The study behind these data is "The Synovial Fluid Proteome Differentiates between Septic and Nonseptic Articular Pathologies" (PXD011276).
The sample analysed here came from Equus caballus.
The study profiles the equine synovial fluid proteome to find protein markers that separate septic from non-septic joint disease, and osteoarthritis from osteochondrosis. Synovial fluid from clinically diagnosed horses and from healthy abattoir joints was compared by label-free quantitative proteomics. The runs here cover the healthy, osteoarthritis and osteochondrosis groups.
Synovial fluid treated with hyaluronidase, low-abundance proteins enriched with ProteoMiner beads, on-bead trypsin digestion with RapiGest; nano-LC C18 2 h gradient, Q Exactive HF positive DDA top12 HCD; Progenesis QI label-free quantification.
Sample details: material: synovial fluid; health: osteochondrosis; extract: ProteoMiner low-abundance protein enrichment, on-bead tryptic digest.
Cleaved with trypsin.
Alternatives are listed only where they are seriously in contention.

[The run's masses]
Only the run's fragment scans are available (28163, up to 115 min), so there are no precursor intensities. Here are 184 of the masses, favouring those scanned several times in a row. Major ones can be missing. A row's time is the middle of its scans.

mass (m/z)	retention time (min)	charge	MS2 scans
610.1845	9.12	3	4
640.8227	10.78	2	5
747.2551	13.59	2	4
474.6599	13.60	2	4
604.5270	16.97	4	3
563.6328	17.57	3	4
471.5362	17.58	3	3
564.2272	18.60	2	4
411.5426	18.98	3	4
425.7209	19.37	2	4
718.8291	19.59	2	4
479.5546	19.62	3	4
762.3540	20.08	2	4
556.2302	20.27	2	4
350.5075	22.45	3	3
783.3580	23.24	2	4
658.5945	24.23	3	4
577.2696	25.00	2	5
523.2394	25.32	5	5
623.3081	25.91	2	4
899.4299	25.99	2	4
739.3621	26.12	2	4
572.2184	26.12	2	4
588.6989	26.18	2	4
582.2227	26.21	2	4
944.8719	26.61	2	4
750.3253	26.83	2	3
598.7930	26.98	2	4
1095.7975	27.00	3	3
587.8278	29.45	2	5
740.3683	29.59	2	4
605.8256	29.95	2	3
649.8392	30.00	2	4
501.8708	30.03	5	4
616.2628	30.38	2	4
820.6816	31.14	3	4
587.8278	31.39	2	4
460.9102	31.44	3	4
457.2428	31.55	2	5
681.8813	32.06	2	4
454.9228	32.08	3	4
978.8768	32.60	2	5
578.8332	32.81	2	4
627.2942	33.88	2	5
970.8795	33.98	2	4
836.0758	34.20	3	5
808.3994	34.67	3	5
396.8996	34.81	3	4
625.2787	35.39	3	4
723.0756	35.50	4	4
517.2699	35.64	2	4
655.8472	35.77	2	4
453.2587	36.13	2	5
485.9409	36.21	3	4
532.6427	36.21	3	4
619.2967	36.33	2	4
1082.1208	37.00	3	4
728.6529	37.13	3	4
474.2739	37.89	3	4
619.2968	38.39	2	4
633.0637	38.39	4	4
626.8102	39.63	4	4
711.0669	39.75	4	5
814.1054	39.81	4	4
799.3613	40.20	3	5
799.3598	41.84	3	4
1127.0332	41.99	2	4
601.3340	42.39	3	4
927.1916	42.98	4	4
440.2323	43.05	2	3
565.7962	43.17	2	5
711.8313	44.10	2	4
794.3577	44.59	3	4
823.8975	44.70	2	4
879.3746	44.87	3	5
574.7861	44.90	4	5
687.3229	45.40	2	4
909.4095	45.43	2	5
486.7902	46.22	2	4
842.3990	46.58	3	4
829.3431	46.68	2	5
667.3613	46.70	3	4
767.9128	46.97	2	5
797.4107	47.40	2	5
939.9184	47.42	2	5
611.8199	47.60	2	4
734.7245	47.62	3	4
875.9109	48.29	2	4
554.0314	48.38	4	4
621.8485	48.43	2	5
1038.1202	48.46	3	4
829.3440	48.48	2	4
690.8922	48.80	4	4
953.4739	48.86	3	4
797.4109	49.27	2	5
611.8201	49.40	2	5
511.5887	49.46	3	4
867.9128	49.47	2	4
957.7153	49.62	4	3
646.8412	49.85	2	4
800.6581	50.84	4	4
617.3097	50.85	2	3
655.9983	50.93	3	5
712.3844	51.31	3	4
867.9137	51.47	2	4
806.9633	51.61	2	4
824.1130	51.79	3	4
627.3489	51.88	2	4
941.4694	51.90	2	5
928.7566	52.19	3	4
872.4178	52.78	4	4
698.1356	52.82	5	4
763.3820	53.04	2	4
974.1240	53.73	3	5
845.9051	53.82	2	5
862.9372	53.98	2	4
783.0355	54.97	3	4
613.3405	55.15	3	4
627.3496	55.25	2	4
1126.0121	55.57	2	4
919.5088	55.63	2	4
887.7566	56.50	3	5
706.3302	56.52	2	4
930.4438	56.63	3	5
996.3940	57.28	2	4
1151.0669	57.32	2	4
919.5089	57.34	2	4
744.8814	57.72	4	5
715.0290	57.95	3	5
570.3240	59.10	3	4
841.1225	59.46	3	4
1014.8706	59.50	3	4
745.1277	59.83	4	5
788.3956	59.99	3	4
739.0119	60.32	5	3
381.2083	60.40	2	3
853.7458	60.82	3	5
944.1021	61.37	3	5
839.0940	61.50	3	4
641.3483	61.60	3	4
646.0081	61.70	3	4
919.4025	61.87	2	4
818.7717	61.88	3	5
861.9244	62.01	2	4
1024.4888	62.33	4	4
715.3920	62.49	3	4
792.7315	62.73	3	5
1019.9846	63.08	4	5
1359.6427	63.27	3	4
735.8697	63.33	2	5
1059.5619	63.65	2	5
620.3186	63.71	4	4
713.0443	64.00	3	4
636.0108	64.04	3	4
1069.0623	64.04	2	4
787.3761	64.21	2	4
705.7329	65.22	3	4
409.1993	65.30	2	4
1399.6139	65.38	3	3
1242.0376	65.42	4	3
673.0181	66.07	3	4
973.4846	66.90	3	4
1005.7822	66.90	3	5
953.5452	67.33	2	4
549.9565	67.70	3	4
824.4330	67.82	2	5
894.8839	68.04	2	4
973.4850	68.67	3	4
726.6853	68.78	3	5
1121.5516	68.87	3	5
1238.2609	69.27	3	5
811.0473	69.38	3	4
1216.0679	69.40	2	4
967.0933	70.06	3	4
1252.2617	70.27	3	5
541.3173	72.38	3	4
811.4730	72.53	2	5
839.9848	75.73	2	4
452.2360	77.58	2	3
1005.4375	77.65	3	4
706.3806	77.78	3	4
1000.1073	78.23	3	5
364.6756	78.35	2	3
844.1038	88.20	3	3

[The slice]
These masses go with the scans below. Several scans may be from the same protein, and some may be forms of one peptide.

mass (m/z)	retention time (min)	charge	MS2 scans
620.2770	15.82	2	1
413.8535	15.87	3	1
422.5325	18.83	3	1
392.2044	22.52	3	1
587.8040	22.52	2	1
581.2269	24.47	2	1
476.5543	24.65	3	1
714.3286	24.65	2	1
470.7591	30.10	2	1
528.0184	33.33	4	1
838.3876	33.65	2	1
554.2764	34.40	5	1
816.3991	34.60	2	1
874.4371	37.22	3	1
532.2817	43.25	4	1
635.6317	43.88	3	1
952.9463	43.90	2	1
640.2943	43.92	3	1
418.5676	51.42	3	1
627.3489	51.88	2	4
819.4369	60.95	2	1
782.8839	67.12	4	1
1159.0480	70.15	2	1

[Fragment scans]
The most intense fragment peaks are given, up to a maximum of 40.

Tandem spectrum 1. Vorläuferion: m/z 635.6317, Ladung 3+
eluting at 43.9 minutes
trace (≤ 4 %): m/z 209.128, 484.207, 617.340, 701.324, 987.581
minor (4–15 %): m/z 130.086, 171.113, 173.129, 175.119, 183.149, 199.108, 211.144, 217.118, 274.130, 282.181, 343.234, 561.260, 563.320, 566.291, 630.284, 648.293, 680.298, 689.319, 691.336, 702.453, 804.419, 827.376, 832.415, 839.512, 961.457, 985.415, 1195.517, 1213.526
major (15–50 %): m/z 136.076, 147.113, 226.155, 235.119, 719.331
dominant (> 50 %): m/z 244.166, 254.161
Suggested sequence: RPC[Carbamidomethyl]FSALELDEGYVPK with an aluminium ion in place of three protons (+23.958 Da) (unlocalised)
Probability correct: 90%
Source protein: Albumin (ALB, P35747)
Fragment ions:
147.11: y1
244.17: y2
343.23: y3
563.32: y5
254.16: b2
561.26: b4
648.29: b5
719.33: b6
832.42: b7
985.42: b8
1213.53: b10
130.09: y1-NH3
226.16: y2-H2O
630.28: b5-H2O
701.32: b6-H2O
484.21: b8-H2O++
1195.52: b10-H2O
691.34: a6
804.42: a7
136.08: immonium Y

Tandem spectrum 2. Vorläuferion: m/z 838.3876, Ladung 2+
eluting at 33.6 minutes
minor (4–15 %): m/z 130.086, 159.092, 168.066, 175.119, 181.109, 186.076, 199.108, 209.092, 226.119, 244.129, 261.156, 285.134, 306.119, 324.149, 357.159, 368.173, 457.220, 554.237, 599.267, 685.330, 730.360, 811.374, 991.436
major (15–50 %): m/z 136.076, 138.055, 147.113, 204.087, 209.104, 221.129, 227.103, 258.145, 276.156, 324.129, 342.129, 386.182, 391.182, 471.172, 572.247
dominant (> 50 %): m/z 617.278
Suggested sequence: TFHADIC[Carbamidomethyl]TLPEDEK
Probability correct: 99%
Source protein: Albumin (ALB, P35747)
Fragment ions:
147.11: y1
276.16: y2
391.18: y3
617.28: y5
730.36: y6
991.44: y8
386.18: b3
457.22: b4
572.25: b5
685.33: b6
130.09: y1-NH3
258.15: y2-H2O
599.27: y5-H2O
368.17: b3-H2O
554.24: b5-H2O
221.13: a2
181.11: internal HA-CO
199.11: internal PE-CO
209.09: internal PE-H2O
209.10: internal HA
227.10: internal PE
285.13: internal FH
324.13: internal HAD
342.13: internal PED
471.17: internal PEDE

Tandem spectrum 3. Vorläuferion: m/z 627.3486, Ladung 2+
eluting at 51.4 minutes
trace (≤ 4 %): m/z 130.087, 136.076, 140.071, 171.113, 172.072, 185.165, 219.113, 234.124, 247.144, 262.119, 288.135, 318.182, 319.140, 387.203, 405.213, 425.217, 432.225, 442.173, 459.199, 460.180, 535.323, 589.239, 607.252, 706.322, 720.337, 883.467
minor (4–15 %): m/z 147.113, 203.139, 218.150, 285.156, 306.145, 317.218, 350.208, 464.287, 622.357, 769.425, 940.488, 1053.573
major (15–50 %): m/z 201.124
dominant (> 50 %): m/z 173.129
Suggested sequence: TVLGNFSAFVAK
Probability correct: 99%
Source protein: Albumin (ALB, P35747)
Fragment ions:
147.11: y1
218.15: y2
317.22: y3
464.29: y4
535.32: y5
622.36: y6
769.43: y7
883.47: y8
940.49: y9
1053.57: y10
201.12: b2
130.09: y1-NH3
173.13: a2
171.11: internal LG
172.07: internal GN
219.11: internal AF
234.12: internal NF-CO
247.14: internal FV
262.12: internal NF
285.16: internal LGN
288.14: internal FSA-H2O
306.15: internal FSA
318.18: internal AFV
319.14: internal GNF
405.21: internal SAFV
432.23: internal LGNF

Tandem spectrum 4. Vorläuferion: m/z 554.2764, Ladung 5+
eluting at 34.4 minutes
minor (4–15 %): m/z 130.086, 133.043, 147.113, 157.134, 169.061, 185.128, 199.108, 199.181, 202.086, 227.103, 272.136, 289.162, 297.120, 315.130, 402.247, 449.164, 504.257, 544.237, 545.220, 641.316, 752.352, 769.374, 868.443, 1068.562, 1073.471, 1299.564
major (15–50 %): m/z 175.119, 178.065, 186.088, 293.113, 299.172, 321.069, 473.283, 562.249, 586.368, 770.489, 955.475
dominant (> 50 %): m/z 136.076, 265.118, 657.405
Suggested sequence: C[Carbamidomethyl]C[Carbamidomethyl]KLPESERLPC[Carbamidomethyl]SENHLALALNR
Probability correct: 90%
Source protein: Albumin (ALB, P35747)
Fragment ions:
175.12: y1
289.16: y2
402.25: y3
473.28: y4
586.37: y5
657.41: y6
770.49: y7
321.07: b2
449.16: b3
562.25: b4
272.14: y2-NH3
544.24: b4-H2O
545.22: b4-NH3
133.04: a1
299.17: internal ALN

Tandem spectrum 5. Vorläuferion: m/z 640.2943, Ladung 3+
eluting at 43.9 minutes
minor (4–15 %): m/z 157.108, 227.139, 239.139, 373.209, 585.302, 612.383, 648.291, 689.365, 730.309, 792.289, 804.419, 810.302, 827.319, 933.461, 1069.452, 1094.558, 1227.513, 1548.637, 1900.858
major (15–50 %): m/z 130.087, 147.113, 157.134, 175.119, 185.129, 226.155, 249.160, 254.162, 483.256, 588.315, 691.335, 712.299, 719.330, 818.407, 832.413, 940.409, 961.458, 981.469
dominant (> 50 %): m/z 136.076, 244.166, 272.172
Relative to scan 1, the neutral mass is about 13.99 Da heavier. The peaks in common include that scan's b2, b5, b6, b7, y1 and y2.
Suggested sequence: RPC[Carbamidomethyl]FSALELDEGYVPK plus a calcium ion in place of two protons (+37.947 Da), site not determined
Probability correct: 90%
Source protein: Albumin (ALB, P35747)
Fragment ions:
147.11: y1
244.17: y2
730.31: y6
254.16: b2
648.29: b5
719.33: b6
832.41: b7
961.46: b8
130.09: y1-NH3
226.16: y2-H2O
227.14: y2-NH3
712.30: y6-H2O
827.32: y7-H2O
940.41: y8-H2O
1069.45: y9-H2O
691.34: a6
804.42: a7
933.46: a8
157.13: internal AL-CO
185.13: internal AL
136.08: immonium Y

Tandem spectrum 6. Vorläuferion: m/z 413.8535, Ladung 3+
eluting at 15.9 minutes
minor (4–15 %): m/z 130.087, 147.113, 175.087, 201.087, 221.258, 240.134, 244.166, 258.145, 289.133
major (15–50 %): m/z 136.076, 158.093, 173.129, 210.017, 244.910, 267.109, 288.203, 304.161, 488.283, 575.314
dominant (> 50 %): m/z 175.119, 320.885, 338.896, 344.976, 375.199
Suggested sequence: KC[Carbamidomethyl]C[Carbamidomethyl]TDSLAER
Probability correct: 99%
Source protein: Albumin (ALB, P35747)
Fragment ions:
175.12: y1
304.16: y2
375.20: y3
488.28: y4
575.31: y5
289.13: b2
158.09: y1-NH3
201.09: internal AE

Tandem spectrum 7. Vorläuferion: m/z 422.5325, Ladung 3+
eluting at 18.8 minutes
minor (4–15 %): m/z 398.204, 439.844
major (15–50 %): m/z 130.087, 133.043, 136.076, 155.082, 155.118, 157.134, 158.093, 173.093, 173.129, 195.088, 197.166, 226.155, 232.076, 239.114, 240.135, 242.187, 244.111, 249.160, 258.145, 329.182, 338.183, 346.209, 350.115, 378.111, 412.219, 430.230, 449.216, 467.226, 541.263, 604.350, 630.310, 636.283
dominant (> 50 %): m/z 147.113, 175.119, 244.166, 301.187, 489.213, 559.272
Suggested sequence: KEAC[Carbamidomethyl]FAEEGPK
Probability correct: 99%
Source protein: Albumin (ALB, P35747)
Fragment ions:
147.11: y1
244.17: y2
301.19: y3
430.23: y4
559.27: y5
630.31: y6
258.15: b2
329.18: b3
489.21: b4
636.28: b5
130.09: y1-NH3
226.16: y2-H2O
412.22: y4-H2O
541.26: y5-H2O
240.14: b2-H2O
155.08: internal GP
232.08: internal AC[Carbamidomethyl]
133.04: immonium C(cam)

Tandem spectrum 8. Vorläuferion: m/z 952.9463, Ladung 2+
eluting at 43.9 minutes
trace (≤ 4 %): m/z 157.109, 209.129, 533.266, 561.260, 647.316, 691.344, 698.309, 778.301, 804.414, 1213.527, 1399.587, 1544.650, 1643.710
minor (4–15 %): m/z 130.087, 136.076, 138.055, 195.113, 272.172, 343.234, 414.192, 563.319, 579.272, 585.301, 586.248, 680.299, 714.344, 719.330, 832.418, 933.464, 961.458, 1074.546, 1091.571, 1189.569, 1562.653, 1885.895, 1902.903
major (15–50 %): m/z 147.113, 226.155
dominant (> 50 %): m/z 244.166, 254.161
The same neutral mass as scan 1, at another charge and at about the same time. A modification may sit on another residue here, which would move the fragments between the two sites. Recurring here: that scan's b2, b4, b6, b7, y1, y2, y3 and y5.
Suggested sequence: RPC[Carbamidomethyl]FSALELDEGYVPK with an aluminium ion in place of three protons (+23.958 Da); the site is not settled
Probability correct: 90%
Source protein: Albumin (ALB, P35747)
Fragment ions:
147.11: y1
244.17: y2
343.23: y3
563.32: y5
254.16: b2
414.19: b3
561.26: b4
719.33: b6
832.42: b7
961.46: b8
1074.55: b9
1189.57: b10
1399.59: b12
1562.65: b13
130.09: y1-NH3
226.16: y2-H2O
698.31: y6-H2O
1544.65: b13-H2O
1643.71: b14-H2O
533.27: a4
804.41: a7
933.46: a8
136.08: immonium Y

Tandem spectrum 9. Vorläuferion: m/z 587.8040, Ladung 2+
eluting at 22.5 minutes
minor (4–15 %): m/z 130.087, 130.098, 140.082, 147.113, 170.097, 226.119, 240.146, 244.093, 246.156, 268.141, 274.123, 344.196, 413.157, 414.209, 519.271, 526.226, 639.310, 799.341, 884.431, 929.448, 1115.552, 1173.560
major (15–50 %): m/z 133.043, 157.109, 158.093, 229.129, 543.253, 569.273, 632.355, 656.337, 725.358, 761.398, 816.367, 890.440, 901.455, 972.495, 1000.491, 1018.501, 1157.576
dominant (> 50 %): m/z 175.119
Suggested sequence: RQEELC[Carbamidomethyl]LAR
Probability correct: 99%
Source protein: Retinol-binding protein 4 (RBP4, Q28369)
Fragment ions:
175.12: y1
246.16: y2
519.27: y4
632.36: y5
761.40: y6
890.44: y7
1018.50: y8
414.21: b3
543.25: b4
656.34: b5
816.37: b6
929.45: b7
1000.49: b8
157.11: y1-H2O
158.09: y1-NH3
229.13: y2-NH3
268.14: b2-NH3
526.23: b4-NH3
639.31: b5-NH3
799.34: b6-NH3
901.46: a7
972.50: a8
274.12: internal LC[Carbamidomethyl]
133.04: immonium C(cam)

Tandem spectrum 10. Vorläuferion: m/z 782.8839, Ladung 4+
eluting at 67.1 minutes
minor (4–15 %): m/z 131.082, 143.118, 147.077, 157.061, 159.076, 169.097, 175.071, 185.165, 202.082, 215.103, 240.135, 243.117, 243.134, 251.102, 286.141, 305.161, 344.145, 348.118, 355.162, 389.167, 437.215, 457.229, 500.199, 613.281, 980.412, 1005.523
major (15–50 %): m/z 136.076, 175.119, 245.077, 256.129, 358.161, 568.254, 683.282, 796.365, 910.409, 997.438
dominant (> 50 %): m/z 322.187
Suggested sequence: SSVDELVGIDYSLLKDPAASASNLDMDFR
Probability correct: 90%
Source protein: Phospholipid transfer protein (PLTP, F7CR03)
Fragment ions:
175.12: y1
322.19: y2
437.22: y3
568.25: y4
683.28: y5
796.37: y6
910.41: y7
997.44: y8
175.07: b2
389.17: b4
305.16: y2-NH3
980.41: y8-NH3
157.06: b2-H2O
256.13: b3-H2O
500.20: b5-H2O
613.28: b6-H2O
147.08: a2
131.08: internal AS-CO
159.08: internal AS
169.10: internal PA
202.08: internal SN
215.10: internal VD
240.14: internal PAA
243.13: internal EL
245.08: internal DE
251.10: internal YS
286.14: internal GID
344.15: internal VDE
355.16: internal DPAA
358.16: internal DEL
457.23: internal VDEL
136.08: immonium Y

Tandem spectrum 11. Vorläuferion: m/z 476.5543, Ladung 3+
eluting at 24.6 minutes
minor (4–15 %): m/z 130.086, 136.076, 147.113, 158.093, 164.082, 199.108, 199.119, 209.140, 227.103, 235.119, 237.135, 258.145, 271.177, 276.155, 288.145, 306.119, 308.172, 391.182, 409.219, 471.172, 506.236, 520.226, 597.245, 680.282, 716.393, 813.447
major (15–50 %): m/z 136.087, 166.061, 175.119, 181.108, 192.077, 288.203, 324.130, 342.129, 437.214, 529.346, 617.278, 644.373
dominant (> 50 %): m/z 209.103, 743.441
Compared with scan 2, this peptide measures about 248.12 Da lighter. The peaks in common include that scan's y1, y2, y3 and y5. Moved by the same mass: that scan's b4 to 209.10 (b2 here), b5 to 324.13 (b3 here), b6 to 437.21 (b4 here).
Suggested sequence: HADIC[Carbamidomethyl]TLPEDEK
Probability correct: 99%
Source protein: Albumin (ALB, P35747)
Fragment ions:
147.11: y1
276.16: y2
391.18: y3
520.23: y4
617.28: y5
209.10: b2
324.13: b3
437.21: b4
597.25: b5
130.09: y1-NH3
258.15: y2-H2O
306.12: b3-H2O
680.28: b6-H2O
181.11: a2
409.22: a4
199.11: internal PE-CO
227.10: internal PE
342.13: internal PED
471.17: internal PEDE

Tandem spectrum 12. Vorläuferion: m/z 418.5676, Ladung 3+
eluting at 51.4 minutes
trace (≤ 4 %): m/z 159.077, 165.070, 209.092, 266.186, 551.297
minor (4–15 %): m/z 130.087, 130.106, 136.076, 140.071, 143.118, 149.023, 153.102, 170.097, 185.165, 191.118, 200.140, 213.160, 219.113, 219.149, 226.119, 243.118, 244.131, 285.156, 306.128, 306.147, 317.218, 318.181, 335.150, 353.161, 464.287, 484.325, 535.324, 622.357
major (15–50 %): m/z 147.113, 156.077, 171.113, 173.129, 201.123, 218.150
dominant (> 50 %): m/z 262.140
The same neutral mass as scan 3, at another charge and at about the same time. The peaks in common include that scan's b2, y1, y2, y3, y4, y5 and y6.
Suggested sequence: TVLGNFSAFVAK
Probability correct: 99%
Source protein: Albumin (ALB, P35747)
Fragment ions:
147.11: y1
218.15: y2
317.22: y3
464.29: y4
535.32: y5
622.36: y6
201.12: b2
130.09: y1-NH3
200.14: y2-H2O
173.13: a2
285.16: internal LGN
306.15: internal FSA
318.18: internal AFV

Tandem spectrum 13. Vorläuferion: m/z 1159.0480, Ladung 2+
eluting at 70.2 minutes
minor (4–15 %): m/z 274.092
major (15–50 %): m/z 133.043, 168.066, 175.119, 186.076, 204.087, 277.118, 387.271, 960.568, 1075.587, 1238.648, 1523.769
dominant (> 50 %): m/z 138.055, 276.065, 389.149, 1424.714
Suggested sequence: C[Carbamidomethyl]DLFEEVGEYDFQNALIVR
Probability correct: 99%
Source protein: Albumin (ALB, P35747)
Fragment ions:
175.12: y1
387.27: y3
960.57: y8
1075.59: y9
1238.65: y10
1424.71: y12
1523.77: y13
276.07: b2
389.15: b3
133.04: a1
277.12: internal FE

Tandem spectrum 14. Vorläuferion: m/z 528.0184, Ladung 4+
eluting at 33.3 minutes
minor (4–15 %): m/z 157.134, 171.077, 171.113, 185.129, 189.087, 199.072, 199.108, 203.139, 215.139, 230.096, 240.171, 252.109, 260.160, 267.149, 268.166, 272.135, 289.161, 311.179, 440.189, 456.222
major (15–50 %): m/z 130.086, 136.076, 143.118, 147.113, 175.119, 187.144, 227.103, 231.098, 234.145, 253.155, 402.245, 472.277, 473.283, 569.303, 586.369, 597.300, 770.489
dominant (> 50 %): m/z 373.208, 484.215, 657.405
Against scan 4, this peptide measures about 658.30 Da lighter. Shared peaks include that scan's y1, y2, y3, y4, y5, y6 and y7.
Suggested sequence: ESERLPC[Carbamidomethyl]SENHLALALNR
Probability correct: 90%
Source protein: Albumin (ALB, P35747)
Fragment ions:
175.12: y1
289.16: y2
402.25: y3
473.28: y4
586.37: y5
657.41: y6
770.49: y7
272.14: y2-NH3
199.07: b2-H2O
484.22: b4-H2O
597.30: b5-H2O
189.09: a2
157.13: internal LA-CO
185.13: internal LA
252.11: internal NH

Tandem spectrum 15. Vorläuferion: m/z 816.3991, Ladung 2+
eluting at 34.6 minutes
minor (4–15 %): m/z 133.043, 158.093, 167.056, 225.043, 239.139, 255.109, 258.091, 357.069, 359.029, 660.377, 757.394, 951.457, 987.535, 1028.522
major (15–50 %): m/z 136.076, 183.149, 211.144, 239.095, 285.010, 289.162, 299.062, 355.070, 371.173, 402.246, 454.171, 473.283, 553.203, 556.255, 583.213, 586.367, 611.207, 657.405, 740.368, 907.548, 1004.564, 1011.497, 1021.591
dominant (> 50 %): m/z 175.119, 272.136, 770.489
Compared with scan 14, this peptide measures about 477.26 Da lighter. The peaks in common include scan 14's y1, y2, y3, y4, y5, y6 and y7.
Suggested sequence: LPC[Carbamidomethyl]SENHLALALNR plus an aluminium ion in place of three protons (+23.958 Da), site not determined
Probability correct: 90%
Source protein: Albumin (ALB, P35747)
Fragment ions:
175.12: y1
289.16: y2
402.25: y3
473.28: y4
586.37: y5
657.41: y6
770.49: y7
907.55: y8
1021.59: y9
211.14: b2
371.17: b3
611.21: b5
158.09: y1-NH3
272.14: y2-NH3
1004.56: y9-NH3
183.15: a2
583.21: a5
258.09: internal PC[Carbamidomethyl]
133.04: immonium C(cam)

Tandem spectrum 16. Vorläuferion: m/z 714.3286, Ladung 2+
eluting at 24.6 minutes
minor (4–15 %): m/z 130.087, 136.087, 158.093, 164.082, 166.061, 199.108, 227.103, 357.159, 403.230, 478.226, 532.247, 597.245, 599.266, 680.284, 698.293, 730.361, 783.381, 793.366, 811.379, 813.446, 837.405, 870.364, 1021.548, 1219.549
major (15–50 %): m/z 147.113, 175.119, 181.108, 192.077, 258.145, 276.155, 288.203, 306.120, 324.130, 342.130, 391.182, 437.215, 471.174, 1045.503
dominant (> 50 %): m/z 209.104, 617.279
The same neutral mass as scan 11, in a different charge state and at about the same time. The peaks in common include scan 11's b2, b3, b4, b5, y1, y2, y3 and y5.
Suggested sequence: HADIC[Carbamidomethyl]TLPEDEK
Probability correct: 99%
Source protein: Albumin (ALB, P35747)
Fragment ions:
147.11: y1
276.16: y2
391.18: y3
617.28: y5
730.36: y6
1219.55: y10
209.10: b2
324.13: b3
437.22: b4
597.25: b5
698.29: b6
811.38: b7
130.09: y1-NH3
258.15: y2-H2O
599.27: y5-H2O
306.12: b3-H2O
680.28: b6-H2O
793.37: b7-H2O
181.11: a2
783.38: a7
199.11: internal PE-CO
227.10: internal PE
342.13: internal PED
471.17: internal PEDE

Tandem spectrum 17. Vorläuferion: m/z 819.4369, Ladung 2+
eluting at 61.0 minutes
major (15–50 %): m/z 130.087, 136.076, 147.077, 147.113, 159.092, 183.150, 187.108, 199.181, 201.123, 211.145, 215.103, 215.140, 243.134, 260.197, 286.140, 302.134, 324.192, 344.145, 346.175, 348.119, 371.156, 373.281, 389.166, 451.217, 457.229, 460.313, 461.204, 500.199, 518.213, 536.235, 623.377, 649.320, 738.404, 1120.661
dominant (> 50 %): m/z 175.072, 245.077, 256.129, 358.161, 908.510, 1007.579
Suggested sequence: SSVDELVGIDYSLLK
Probability correct: 99%
Source protein: Phospholipid transfer protein (PLTP, F7CR03)
Fragment ions:
147.11: y1
260.20: y2
373.28: y3
460.31: y4
623.38: y5
738.40: y6
908.51: y8
1007.58: y9
1120.66: y10
175.07: b2
389.17: b4
518.21: b5
130.09: y1-NH3
256.13: b3-H2O
371.16: b4-H2O
500.20: b5-H2O
147.08: a2
187.11: internal SV
201.12: internal SL
215.10: internal VD
215.14: internal EL-CO
243.13: internal EL
245.08: internal DE
286.14: internal GID
302.13: internal SVD
344.15: internal VDE
358.16: internal DEL
457.23: internal VDEL
136.08: immonium Y

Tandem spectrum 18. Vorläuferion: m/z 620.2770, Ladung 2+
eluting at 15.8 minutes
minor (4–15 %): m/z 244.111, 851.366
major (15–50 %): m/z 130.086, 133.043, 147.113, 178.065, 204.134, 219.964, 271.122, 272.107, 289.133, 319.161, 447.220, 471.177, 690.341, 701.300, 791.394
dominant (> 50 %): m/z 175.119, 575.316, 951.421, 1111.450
Same neutral mass as scan 6, in a different charge state and at about the same time. Shared peaks include scan 6's b2, y1 and y5.
Suggested sequence: KC[Carbamidomethyl]C[Carbamidomethyl]TDSLAER
Probability correct: 99%
Source protein: Albumin (ALB, P35747)
Fragment ions:
175.12: y1
575.32: y5
690.34: y6
791.39: y7
951.42: y8
1111.45: y9
289.13: b2
271.12: b2-H2O
272.11: b2-NH3
133.04: immonium C(cam)

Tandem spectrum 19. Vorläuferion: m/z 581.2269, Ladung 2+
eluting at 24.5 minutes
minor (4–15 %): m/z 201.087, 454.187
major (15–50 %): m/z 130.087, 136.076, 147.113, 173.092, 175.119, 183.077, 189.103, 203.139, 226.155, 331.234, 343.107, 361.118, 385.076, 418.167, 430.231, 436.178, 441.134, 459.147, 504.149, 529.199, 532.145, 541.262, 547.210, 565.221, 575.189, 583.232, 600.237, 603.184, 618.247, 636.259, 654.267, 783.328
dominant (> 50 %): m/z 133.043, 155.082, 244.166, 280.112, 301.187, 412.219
Compared with scan 7, the neutral mass is about 104.14 Da lighter. The peaks in common include that scan's y1, y2, y3 and y4.
Suggested sequence: EAC[Carbamidomethyl]FAEEGPK and an aluminium ion in place of three protons (+23.958 Da), position not fixed by the fragments
Probability correct: 90%
Source protein: Albumin (ALB, P35747)
Fragment ions:
147.11: y1
244.17: y2
301.19: y3
430.23: y4
583.23: y5
654.27: y6
201.09: b2
361.12: b3
130.09: y1-NH3
226.16: y2-H2O
412.22: y4-H2O
565.22: y5-H2O
636.26: y6-H2O
783.33: y7-H2O
183.08: b2-H2O
343.11: b3-H2O
173.09: a2
155.08: internal GP
532.15: internal C[Carbamidomethyl]FAE[Cation:Al]
133.04: immonium C(cam)

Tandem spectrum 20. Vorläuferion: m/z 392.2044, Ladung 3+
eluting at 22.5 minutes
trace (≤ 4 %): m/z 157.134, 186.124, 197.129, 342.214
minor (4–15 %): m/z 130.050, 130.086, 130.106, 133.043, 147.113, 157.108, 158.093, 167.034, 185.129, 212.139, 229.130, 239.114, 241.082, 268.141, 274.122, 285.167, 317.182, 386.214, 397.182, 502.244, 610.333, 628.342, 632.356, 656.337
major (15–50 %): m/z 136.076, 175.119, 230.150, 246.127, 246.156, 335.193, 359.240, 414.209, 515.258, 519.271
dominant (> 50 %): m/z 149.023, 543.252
The same neutral mass as scan 9, at another charge and at about the same time. The peaks in common include that scan's b3, b4, b5, y1, y2, y4 and y5.
Suggested sequence: RQEELC[Carbamidomethyl]LAR
Probability correct: 99%
Source protein: Retinol-binding protein 4 (RBP4, Q28369)
Fragment ions:
175.12: y1
246.16: y2
359.24: y3
519.27: y4
632.36: y5
285.17: b2
414.21: b3
543.25: b4
656.34: b5
157.11: y1-H2O
158.09: y1-NH3
229.13: y2-NH3
342.21: y3-NH3
502.24: y4-NH3
268.14: b2-NH3
397.18: b3-NH3
386.21: a3
515.26: a4
628.34: a5
157.13: internal LA-CO
185.13: internal LA
246.13: internal LC[Carbamidomethyl]-CO
274.12: internal LC[Carbamidomethyl]
133.04: immonium C(cam)

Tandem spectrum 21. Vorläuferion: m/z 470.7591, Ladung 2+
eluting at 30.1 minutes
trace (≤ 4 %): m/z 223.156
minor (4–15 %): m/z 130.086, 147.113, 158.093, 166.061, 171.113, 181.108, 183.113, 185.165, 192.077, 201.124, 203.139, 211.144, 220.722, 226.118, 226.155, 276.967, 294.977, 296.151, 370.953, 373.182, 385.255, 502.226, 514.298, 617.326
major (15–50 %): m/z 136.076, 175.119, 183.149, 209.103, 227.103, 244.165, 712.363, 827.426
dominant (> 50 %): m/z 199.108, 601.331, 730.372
Suggested sequence: LPESERLP
Probability correct: 99%
Source protein: Albumin (ALB, P35747)
Fragment ions:
385.26: y3
514.30: y4
601.33: y5
730.37: y6
827.43: y7
211.14: b2
712.36: b6
183.15: a2
199.11: internal PE-CO
227.10: internal PE
373.18: internal SER
502.23: internal ESER

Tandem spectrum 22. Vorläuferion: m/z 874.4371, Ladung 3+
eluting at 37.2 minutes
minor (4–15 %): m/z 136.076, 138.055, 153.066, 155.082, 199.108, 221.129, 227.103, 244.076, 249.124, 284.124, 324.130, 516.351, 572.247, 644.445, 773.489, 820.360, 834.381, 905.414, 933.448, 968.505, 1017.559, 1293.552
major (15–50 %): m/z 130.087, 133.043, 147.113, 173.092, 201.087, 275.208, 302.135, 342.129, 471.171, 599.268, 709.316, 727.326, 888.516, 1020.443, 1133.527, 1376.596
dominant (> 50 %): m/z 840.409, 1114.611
Suggested sequence: AETFTFHADIC[Carbamidomethyl]TLPEDEKQIKK
Probability correct: 99%
Source protein: Albumin (ALB, P35747)
Fragment ions:
147.11: y1
275.21: y2
516.35: y4
644.45: y5
773.49: y6
888.52: y7
1017.56: y8
1114.61: y9
201.09: b2
302.14: b3
834.38: b7
905.41: b8
1020.44: b9
1133.53: b10
1293.55: b11
130.09: y1-NH3
284.12: b3-H2O
1376.60: b12-H2O
173.09: a2
199.11: internal PE-CO
221.13: internal TF-CO
227.10: internal PE
249.12: internal TF
324.13: internal HAD
342.13: internal PED
471.17: internal PEDE
599.27: internal PEDEK
727.33: internal PEDEKQ
133.04: immonium C(cam)

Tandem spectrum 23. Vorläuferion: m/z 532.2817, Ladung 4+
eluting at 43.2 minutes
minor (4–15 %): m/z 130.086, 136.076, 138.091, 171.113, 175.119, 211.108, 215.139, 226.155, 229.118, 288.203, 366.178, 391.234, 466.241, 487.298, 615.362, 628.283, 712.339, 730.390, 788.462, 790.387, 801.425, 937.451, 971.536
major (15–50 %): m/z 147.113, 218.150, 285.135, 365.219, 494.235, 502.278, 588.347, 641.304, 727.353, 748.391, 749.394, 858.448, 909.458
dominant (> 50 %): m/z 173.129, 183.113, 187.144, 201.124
Suggested sequence: EVVTNHAGFVTIGADLHFAK
Probability correct: 99%
Source protein: Phospholipid transfer protein (PLTP, F7CR03)
Fragment ions:
147.11: y1
218.15: y2
365.22: y3
183.11: y3++
502.28: y4
615.36: y5
730.39: y6
801.43: y7
858.45: y8
971.54: y9
229.12: b2
130.09: y1-NH3
211.11: b2-H2O
790.39: b8-H2O
937.45: b9-H2O
201.12: a2
171.11: internal IG
187.14: internal TI-CO
215.14: internal TI
285.14: internal HF
366.18: internal DLH

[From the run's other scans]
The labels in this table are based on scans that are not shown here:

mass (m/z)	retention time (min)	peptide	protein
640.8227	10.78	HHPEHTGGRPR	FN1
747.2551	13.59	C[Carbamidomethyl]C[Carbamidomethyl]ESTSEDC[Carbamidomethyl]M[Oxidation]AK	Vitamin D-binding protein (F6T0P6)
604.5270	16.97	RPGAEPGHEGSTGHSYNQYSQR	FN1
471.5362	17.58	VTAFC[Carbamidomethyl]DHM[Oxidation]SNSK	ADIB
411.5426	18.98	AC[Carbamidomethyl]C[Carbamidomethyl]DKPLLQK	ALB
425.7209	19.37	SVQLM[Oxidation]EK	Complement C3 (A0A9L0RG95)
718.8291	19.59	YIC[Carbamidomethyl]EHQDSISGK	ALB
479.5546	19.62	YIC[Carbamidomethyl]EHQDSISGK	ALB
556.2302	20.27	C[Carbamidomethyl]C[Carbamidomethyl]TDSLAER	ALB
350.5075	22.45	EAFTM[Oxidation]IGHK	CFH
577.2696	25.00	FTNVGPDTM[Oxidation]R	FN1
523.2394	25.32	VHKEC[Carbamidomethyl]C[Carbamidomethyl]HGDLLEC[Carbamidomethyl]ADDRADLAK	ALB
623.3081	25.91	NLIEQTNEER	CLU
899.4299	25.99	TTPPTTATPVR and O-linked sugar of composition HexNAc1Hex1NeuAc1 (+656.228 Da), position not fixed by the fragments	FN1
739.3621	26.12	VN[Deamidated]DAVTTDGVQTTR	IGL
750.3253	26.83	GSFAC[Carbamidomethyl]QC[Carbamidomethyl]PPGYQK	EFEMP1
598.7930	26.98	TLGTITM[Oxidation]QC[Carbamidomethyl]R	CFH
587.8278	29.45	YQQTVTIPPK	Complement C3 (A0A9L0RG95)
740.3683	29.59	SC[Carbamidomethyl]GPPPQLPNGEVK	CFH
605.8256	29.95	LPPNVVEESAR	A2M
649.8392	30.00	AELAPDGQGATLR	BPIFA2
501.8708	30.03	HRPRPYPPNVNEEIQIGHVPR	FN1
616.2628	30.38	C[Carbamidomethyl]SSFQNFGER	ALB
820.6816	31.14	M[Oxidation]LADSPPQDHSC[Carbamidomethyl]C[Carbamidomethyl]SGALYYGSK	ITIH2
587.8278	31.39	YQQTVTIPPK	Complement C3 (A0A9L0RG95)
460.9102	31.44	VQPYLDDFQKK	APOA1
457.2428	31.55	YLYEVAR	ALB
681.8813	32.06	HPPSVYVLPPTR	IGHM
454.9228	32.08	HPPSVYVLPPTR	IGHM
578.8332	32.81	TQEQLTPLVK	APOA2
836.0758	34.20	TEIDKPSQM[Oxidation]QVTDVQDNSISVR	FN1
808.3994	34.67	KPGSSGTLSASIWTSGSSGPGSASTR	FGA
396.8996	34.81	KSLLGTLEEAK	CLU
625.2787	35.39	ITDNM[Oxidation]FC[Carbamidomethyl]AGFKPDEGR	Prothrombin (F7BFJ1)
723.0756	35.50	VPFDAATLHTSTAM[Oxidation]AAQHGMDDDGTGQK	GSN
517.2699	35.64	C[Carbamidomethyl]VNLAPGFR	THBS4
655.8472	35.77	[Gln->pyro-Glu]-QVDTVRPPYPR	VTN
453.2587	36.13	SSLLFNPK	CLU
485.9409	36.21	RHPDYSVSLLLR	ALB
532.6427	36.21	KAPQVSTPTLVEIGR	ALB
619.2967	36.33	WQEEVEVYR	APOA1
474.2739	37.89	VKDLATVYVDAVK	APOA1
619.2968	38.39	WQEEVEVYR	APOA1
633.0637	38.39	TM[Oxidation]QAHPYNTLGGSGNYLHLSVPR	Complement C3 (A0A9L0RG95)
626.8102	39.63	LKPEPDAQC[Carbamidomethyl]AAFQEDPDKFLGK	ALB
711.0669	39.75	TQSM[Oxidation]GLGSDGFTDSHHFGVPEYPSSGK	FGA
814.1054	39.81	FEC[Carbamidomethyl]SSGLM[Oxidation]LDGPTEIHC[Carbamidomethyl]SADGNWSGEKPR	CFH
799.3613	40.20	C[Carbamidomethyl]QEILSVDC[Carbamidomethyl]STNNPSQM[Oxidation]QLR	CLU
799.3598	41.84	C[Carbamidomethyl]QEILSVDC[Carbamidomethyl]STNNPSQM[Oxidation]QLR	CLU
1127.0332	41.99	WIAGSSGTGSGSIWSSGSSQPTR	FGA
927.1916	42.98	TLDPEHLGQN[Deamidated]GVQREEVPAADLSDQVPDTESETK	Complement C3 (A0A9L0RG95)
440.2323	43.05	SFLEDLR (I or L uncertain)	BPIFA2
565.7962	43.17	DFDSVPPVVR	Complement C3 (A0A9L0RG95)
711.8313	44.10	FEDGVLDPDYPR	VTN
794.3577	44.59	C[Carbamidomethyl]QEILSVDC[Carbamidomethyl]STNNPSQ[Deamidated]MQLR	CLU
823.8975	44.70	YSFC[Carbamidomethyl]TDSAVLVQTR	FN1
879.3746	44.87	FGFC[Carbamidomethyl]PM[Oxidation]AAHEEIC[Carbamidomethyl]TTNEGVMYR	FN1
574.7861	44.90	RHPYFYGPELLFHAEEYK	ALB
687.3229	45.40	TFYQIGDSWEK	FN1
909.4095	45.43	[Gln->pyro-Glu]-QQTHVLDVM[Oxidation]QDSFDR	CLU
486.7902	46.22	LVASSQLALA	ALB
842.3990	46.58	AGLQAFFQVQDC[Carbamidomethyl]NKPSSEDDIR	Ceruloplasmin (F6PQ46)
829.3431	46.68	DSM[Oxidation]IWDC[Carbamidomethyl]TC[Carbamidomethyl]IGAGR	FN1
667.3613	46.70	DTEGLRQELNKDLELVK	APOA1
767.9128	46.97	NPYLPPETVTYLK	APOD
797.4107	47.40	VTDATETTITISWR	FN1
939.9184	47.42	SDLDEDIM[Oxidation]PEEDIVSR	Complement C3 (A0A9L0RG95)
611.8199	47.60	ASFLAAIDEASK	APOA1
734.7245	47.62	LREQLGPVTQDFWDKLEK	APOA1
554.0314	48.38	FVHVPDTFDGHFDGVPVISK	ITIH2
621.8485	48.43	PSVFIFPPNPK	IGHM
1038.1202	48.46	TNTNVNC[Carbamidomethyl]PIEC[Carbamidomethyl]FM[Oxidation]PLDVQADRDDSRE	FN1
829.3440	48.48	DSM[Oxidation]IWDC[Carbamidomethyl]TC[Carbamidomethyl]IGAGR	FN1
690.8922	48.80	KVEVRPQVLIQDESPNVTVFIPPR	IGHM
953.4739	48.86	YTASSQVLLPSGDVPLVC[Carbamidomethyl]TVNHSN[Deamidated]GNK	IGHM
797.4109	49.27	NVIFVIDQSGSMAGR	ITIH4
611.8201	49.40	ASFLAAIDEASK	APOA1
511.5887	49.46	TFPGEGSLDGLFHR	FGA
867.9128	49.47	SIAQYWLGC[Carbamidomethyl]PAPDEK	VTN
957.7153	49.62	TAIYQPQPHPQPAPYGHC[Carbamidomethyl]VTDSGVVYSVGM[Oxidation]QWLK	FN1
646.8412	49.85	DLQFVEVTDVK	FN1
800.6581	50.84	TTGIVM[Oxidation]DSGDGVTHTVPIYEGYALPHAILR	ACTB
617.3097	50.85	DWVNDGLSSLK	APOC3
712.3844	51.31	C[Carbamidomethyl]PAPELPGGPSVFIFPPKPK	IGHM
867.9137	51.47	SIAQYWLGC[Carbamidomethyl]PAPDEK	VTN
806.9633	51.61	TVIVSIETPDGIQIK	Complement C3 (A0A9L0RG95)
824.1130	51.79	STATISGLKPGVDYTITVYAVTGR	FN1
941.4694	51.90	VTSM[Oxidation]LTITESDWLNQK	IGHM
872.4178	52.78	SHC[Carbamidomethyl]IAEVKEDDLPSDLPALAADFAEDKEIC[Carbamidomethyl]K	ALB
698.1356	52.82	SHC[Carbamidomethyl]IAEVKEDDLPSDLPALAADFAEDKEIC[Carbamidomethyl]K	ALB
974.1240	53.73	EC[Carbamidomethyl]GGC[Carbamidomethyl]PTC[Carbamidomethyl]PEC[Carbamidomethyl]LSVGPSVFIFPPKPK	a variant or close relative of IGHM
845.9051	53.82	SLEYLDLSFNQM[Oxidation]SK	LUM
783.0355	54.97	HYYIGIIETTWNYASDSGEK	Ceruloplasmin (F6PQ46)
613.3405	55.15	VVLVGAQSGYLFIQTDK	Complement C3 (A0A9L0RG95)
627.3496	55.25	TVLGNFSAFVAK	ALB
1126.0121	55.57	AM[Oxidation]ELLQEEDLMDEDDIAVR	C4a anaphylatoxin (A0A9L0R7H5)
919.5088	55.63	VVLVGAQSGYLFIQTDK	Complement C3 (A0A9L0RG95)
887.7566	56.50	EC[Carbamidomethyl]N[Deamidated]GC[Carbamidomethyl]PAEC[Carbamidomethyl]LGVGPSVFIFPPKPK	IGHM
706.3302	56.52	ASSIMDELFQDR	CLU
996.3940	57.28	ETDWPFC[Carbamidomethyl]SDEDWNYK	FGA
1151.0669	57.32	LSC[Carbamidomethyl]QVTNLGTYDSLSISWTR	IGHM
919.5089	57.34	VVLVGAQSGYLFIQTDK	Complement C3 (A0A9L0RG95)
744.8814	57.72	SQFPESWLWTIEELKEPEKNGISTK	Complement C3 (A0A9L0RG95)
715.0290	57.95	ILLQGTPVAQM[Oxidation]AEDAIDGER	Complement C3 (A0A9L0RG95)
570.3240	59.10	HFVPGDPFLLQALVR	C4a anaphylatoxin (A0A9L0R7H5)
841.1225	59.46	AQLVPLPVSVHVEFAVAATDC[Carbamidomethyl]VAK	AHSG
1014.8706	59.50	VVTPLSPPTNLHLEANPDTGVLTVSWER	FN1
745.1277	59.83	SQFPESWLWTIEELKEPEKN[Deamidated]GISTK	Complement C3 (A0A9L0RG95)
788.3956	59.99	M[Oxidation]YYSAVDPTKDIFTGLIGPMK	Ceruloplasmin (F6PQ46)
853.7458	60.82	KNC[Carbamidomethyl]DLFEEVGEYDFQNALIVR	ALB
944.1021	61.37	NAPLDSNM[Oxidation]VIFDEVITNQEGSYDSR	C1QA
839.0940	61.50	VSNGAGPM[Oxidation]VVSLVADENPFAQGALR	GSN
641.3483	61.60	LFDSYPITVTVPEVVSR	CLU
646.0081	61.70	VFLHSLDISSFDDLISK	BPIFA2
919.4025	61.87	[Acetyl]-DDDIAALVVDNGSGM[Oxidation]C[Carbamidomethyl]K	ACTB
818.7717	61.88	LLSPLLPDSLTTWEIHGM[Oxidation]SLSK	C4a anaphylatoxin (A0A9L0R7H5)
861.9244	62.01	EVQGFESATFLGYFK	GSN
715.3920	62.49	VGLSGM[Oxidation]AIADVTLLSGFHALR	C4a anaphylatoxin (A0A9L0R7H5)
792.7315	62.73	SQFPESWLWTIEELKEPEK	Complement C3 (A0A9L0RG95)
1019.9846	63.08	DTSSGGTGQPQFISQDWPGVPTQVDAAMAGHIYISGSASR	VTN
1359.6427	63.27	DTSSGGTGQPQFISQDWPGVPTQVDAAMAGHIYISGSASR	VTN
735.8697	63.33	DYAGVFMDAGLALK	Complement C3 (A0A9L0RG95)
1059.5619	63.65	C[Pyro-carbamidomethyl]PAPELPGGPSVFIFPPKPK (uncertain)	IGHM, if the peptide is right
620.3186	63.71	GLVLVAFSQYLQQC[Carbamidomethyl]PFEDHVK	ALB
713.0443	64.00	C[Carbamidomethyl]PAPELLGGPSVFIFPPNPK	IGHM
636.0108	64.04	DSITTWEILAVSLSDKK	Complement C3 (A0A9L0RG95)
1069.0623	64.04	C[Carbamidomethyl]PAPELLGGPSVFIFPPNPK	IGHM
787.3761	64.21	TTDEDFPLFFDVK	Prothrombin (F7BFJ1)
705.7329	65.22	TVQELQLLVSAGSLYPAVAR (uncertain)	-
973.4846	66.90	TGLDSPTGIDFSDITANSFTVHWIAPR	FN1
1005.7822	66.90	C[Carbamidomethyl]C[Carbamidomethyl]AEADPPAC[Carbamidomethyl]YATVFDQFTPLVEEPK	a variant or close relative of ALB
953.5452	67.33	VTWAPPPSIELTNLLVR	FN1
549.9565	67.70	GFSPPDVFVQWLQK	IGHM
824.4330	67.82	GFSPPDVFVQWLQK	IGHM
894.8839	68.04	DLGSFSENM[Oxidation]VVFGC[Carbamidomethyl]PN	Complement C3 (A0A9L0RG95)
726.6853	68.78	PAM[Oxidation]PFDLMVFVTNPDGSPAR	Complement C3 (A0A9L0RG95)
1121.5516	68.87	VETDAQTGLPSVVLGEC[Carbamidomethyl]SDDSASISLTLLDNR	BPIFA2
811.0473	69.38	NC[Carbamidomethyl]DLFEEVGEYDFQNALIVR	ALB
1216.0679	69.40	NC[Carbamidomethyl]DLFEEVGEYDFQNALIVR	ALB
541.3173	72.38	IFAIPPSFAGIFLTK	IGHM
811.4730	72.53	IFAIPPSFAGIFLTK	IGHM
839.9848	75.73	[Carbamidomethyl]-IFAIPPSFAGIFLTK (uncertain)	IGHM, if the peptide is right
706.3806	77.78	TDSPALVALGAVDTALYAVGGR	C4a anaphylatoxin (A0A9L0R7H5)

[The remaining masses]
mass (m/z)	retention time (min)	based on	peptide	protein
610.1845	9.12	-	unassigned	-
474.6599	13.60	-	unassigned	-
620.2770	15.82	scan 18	KC[Carbamidomethyl]C[Carbamidomethyl]TDSLAER	ALB
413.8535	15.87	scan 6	KC[Carbamidomethyl]C[Carbamidomethyl]TDSLAER	ALB
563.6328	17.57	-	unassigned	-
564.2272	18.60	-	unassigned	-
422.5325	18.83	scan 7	KEAC[Carbamidomethyl]FAEEGPK	ALB
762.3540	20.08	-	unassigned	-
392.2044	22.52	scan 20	RQEELC[Carbamidomethyl]LAR	RBP4
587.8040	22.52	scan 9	RQEELC[Carbamidomethyl]LAR	RBP4
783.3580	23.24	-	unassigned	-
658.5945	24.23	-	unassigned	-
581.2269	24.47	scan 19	EAC[Carbamidomethyl]FAEEGPK plus an aluminium ion in place of three protons (+23.958 Da), site not determined	ALB
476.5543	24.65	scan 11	HADIC[Carbamidomethyl]TLPEDEK	ALB
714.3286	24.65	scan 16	HADIC[Carbamidomethyl]TLPEDEK	ALB
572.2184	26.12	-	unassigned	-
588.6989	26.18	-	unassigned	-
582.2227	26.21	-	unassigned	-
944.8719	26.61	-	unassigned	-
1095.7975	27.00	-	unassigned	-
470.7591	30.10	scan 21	LPESERLP	ALB
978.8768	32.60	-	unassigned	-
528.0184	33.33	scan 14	ESERLPC[Carbamidomethyl]SENHLALALNR	ALB
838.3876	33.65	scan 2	TFHADIC[Carbamidomethyl]TLPEDEK	ALB
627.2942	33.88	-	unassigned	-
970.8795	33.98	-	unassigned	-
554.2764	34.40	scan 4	C[Carbamidomethyl]C[Carbamidomethyl]KLPESERLPC[Carbamidomethyl]SENHLALALNR	ALB
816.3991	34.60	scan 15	LPC[Carbamidomethyl]SENHLALALNR, carrying an aluminium ion in place of three protons (+23.958 Da) at an undetermined site	ALB
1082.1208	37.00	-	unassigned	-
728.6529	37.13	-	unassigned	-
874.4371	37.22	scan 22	AETFTFHADIC[Carbamidomethyl]TLPEDEKQIKK	ALB
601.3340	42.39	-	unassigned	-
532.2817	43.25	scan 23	EVVTNHAGFVTIGADLHFAK	PLTP
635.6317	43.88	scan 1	RPC[Carbamidomethyl]FSALELDEGYVPK + an aluminium ion in place of three protons (+23.958 Da) (site open)	ALB
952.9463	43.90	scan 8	RPC[Carbamidomethyl]FSALELDEGYVPK and an aluminium ion in place of three protons (+23.958 Da), position not fixed by the fragments	ALB
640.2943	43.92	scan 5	RPC[Carbamidomethyl]FSALELDEGYVPK with a calcium ion in place of two protons (+37.947 Da) (unlocalised)	ALB
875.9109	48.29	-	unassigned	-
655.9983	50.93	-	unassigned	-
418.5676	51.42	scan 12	TVLGNFSAFVAK	ALB
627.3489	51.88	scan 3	TVLGNFSAFVAK	ALB
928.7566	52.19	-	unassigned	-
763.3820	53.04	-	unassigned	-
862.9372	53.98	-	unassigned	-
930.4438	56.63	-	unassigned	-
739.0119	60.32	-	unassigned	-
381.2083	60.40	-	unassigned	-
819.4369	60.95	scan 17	SSVDELVGIDYSLLK	PLTP
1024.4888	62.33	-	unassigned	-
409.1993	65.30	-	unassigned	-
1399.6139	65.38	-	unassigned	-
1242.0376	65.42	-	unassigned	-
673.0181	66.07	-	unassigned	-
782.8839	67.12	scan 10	SSVDELVGIDYSLLKDPAASASNLDMDFR	PLTP
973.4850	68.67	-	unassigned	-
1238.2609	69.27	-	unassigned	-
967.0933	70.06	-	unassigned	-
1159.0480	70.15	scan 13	C[Carbamidomethyl]DLFEEVGEYDFQNALIVR	ALB
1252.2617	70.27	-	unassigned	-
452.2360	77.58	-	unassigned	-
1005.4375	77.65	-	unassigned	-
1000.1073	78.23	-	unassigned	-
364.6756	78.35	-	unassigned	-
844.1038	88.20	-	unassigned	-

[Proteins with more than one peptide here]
- Scans 1, 2, 3, 4, 5, 6, 7, 8, 11, 12, 13, 14, 15, 16, 18, 19, 21 and 22: 13 peptides of Albumin (ALB, P35747). These scans cover residues 415-433, 460-482, 498-523, 527-548, 569-580 and 587-597 of its 607 residues.
- Scans 10, 17 and 23: 3 peptides of Phospholipid transfer protein (PLTP, F7CR03). These scans cover residues 258-286 and 498-517 of its 547 residues.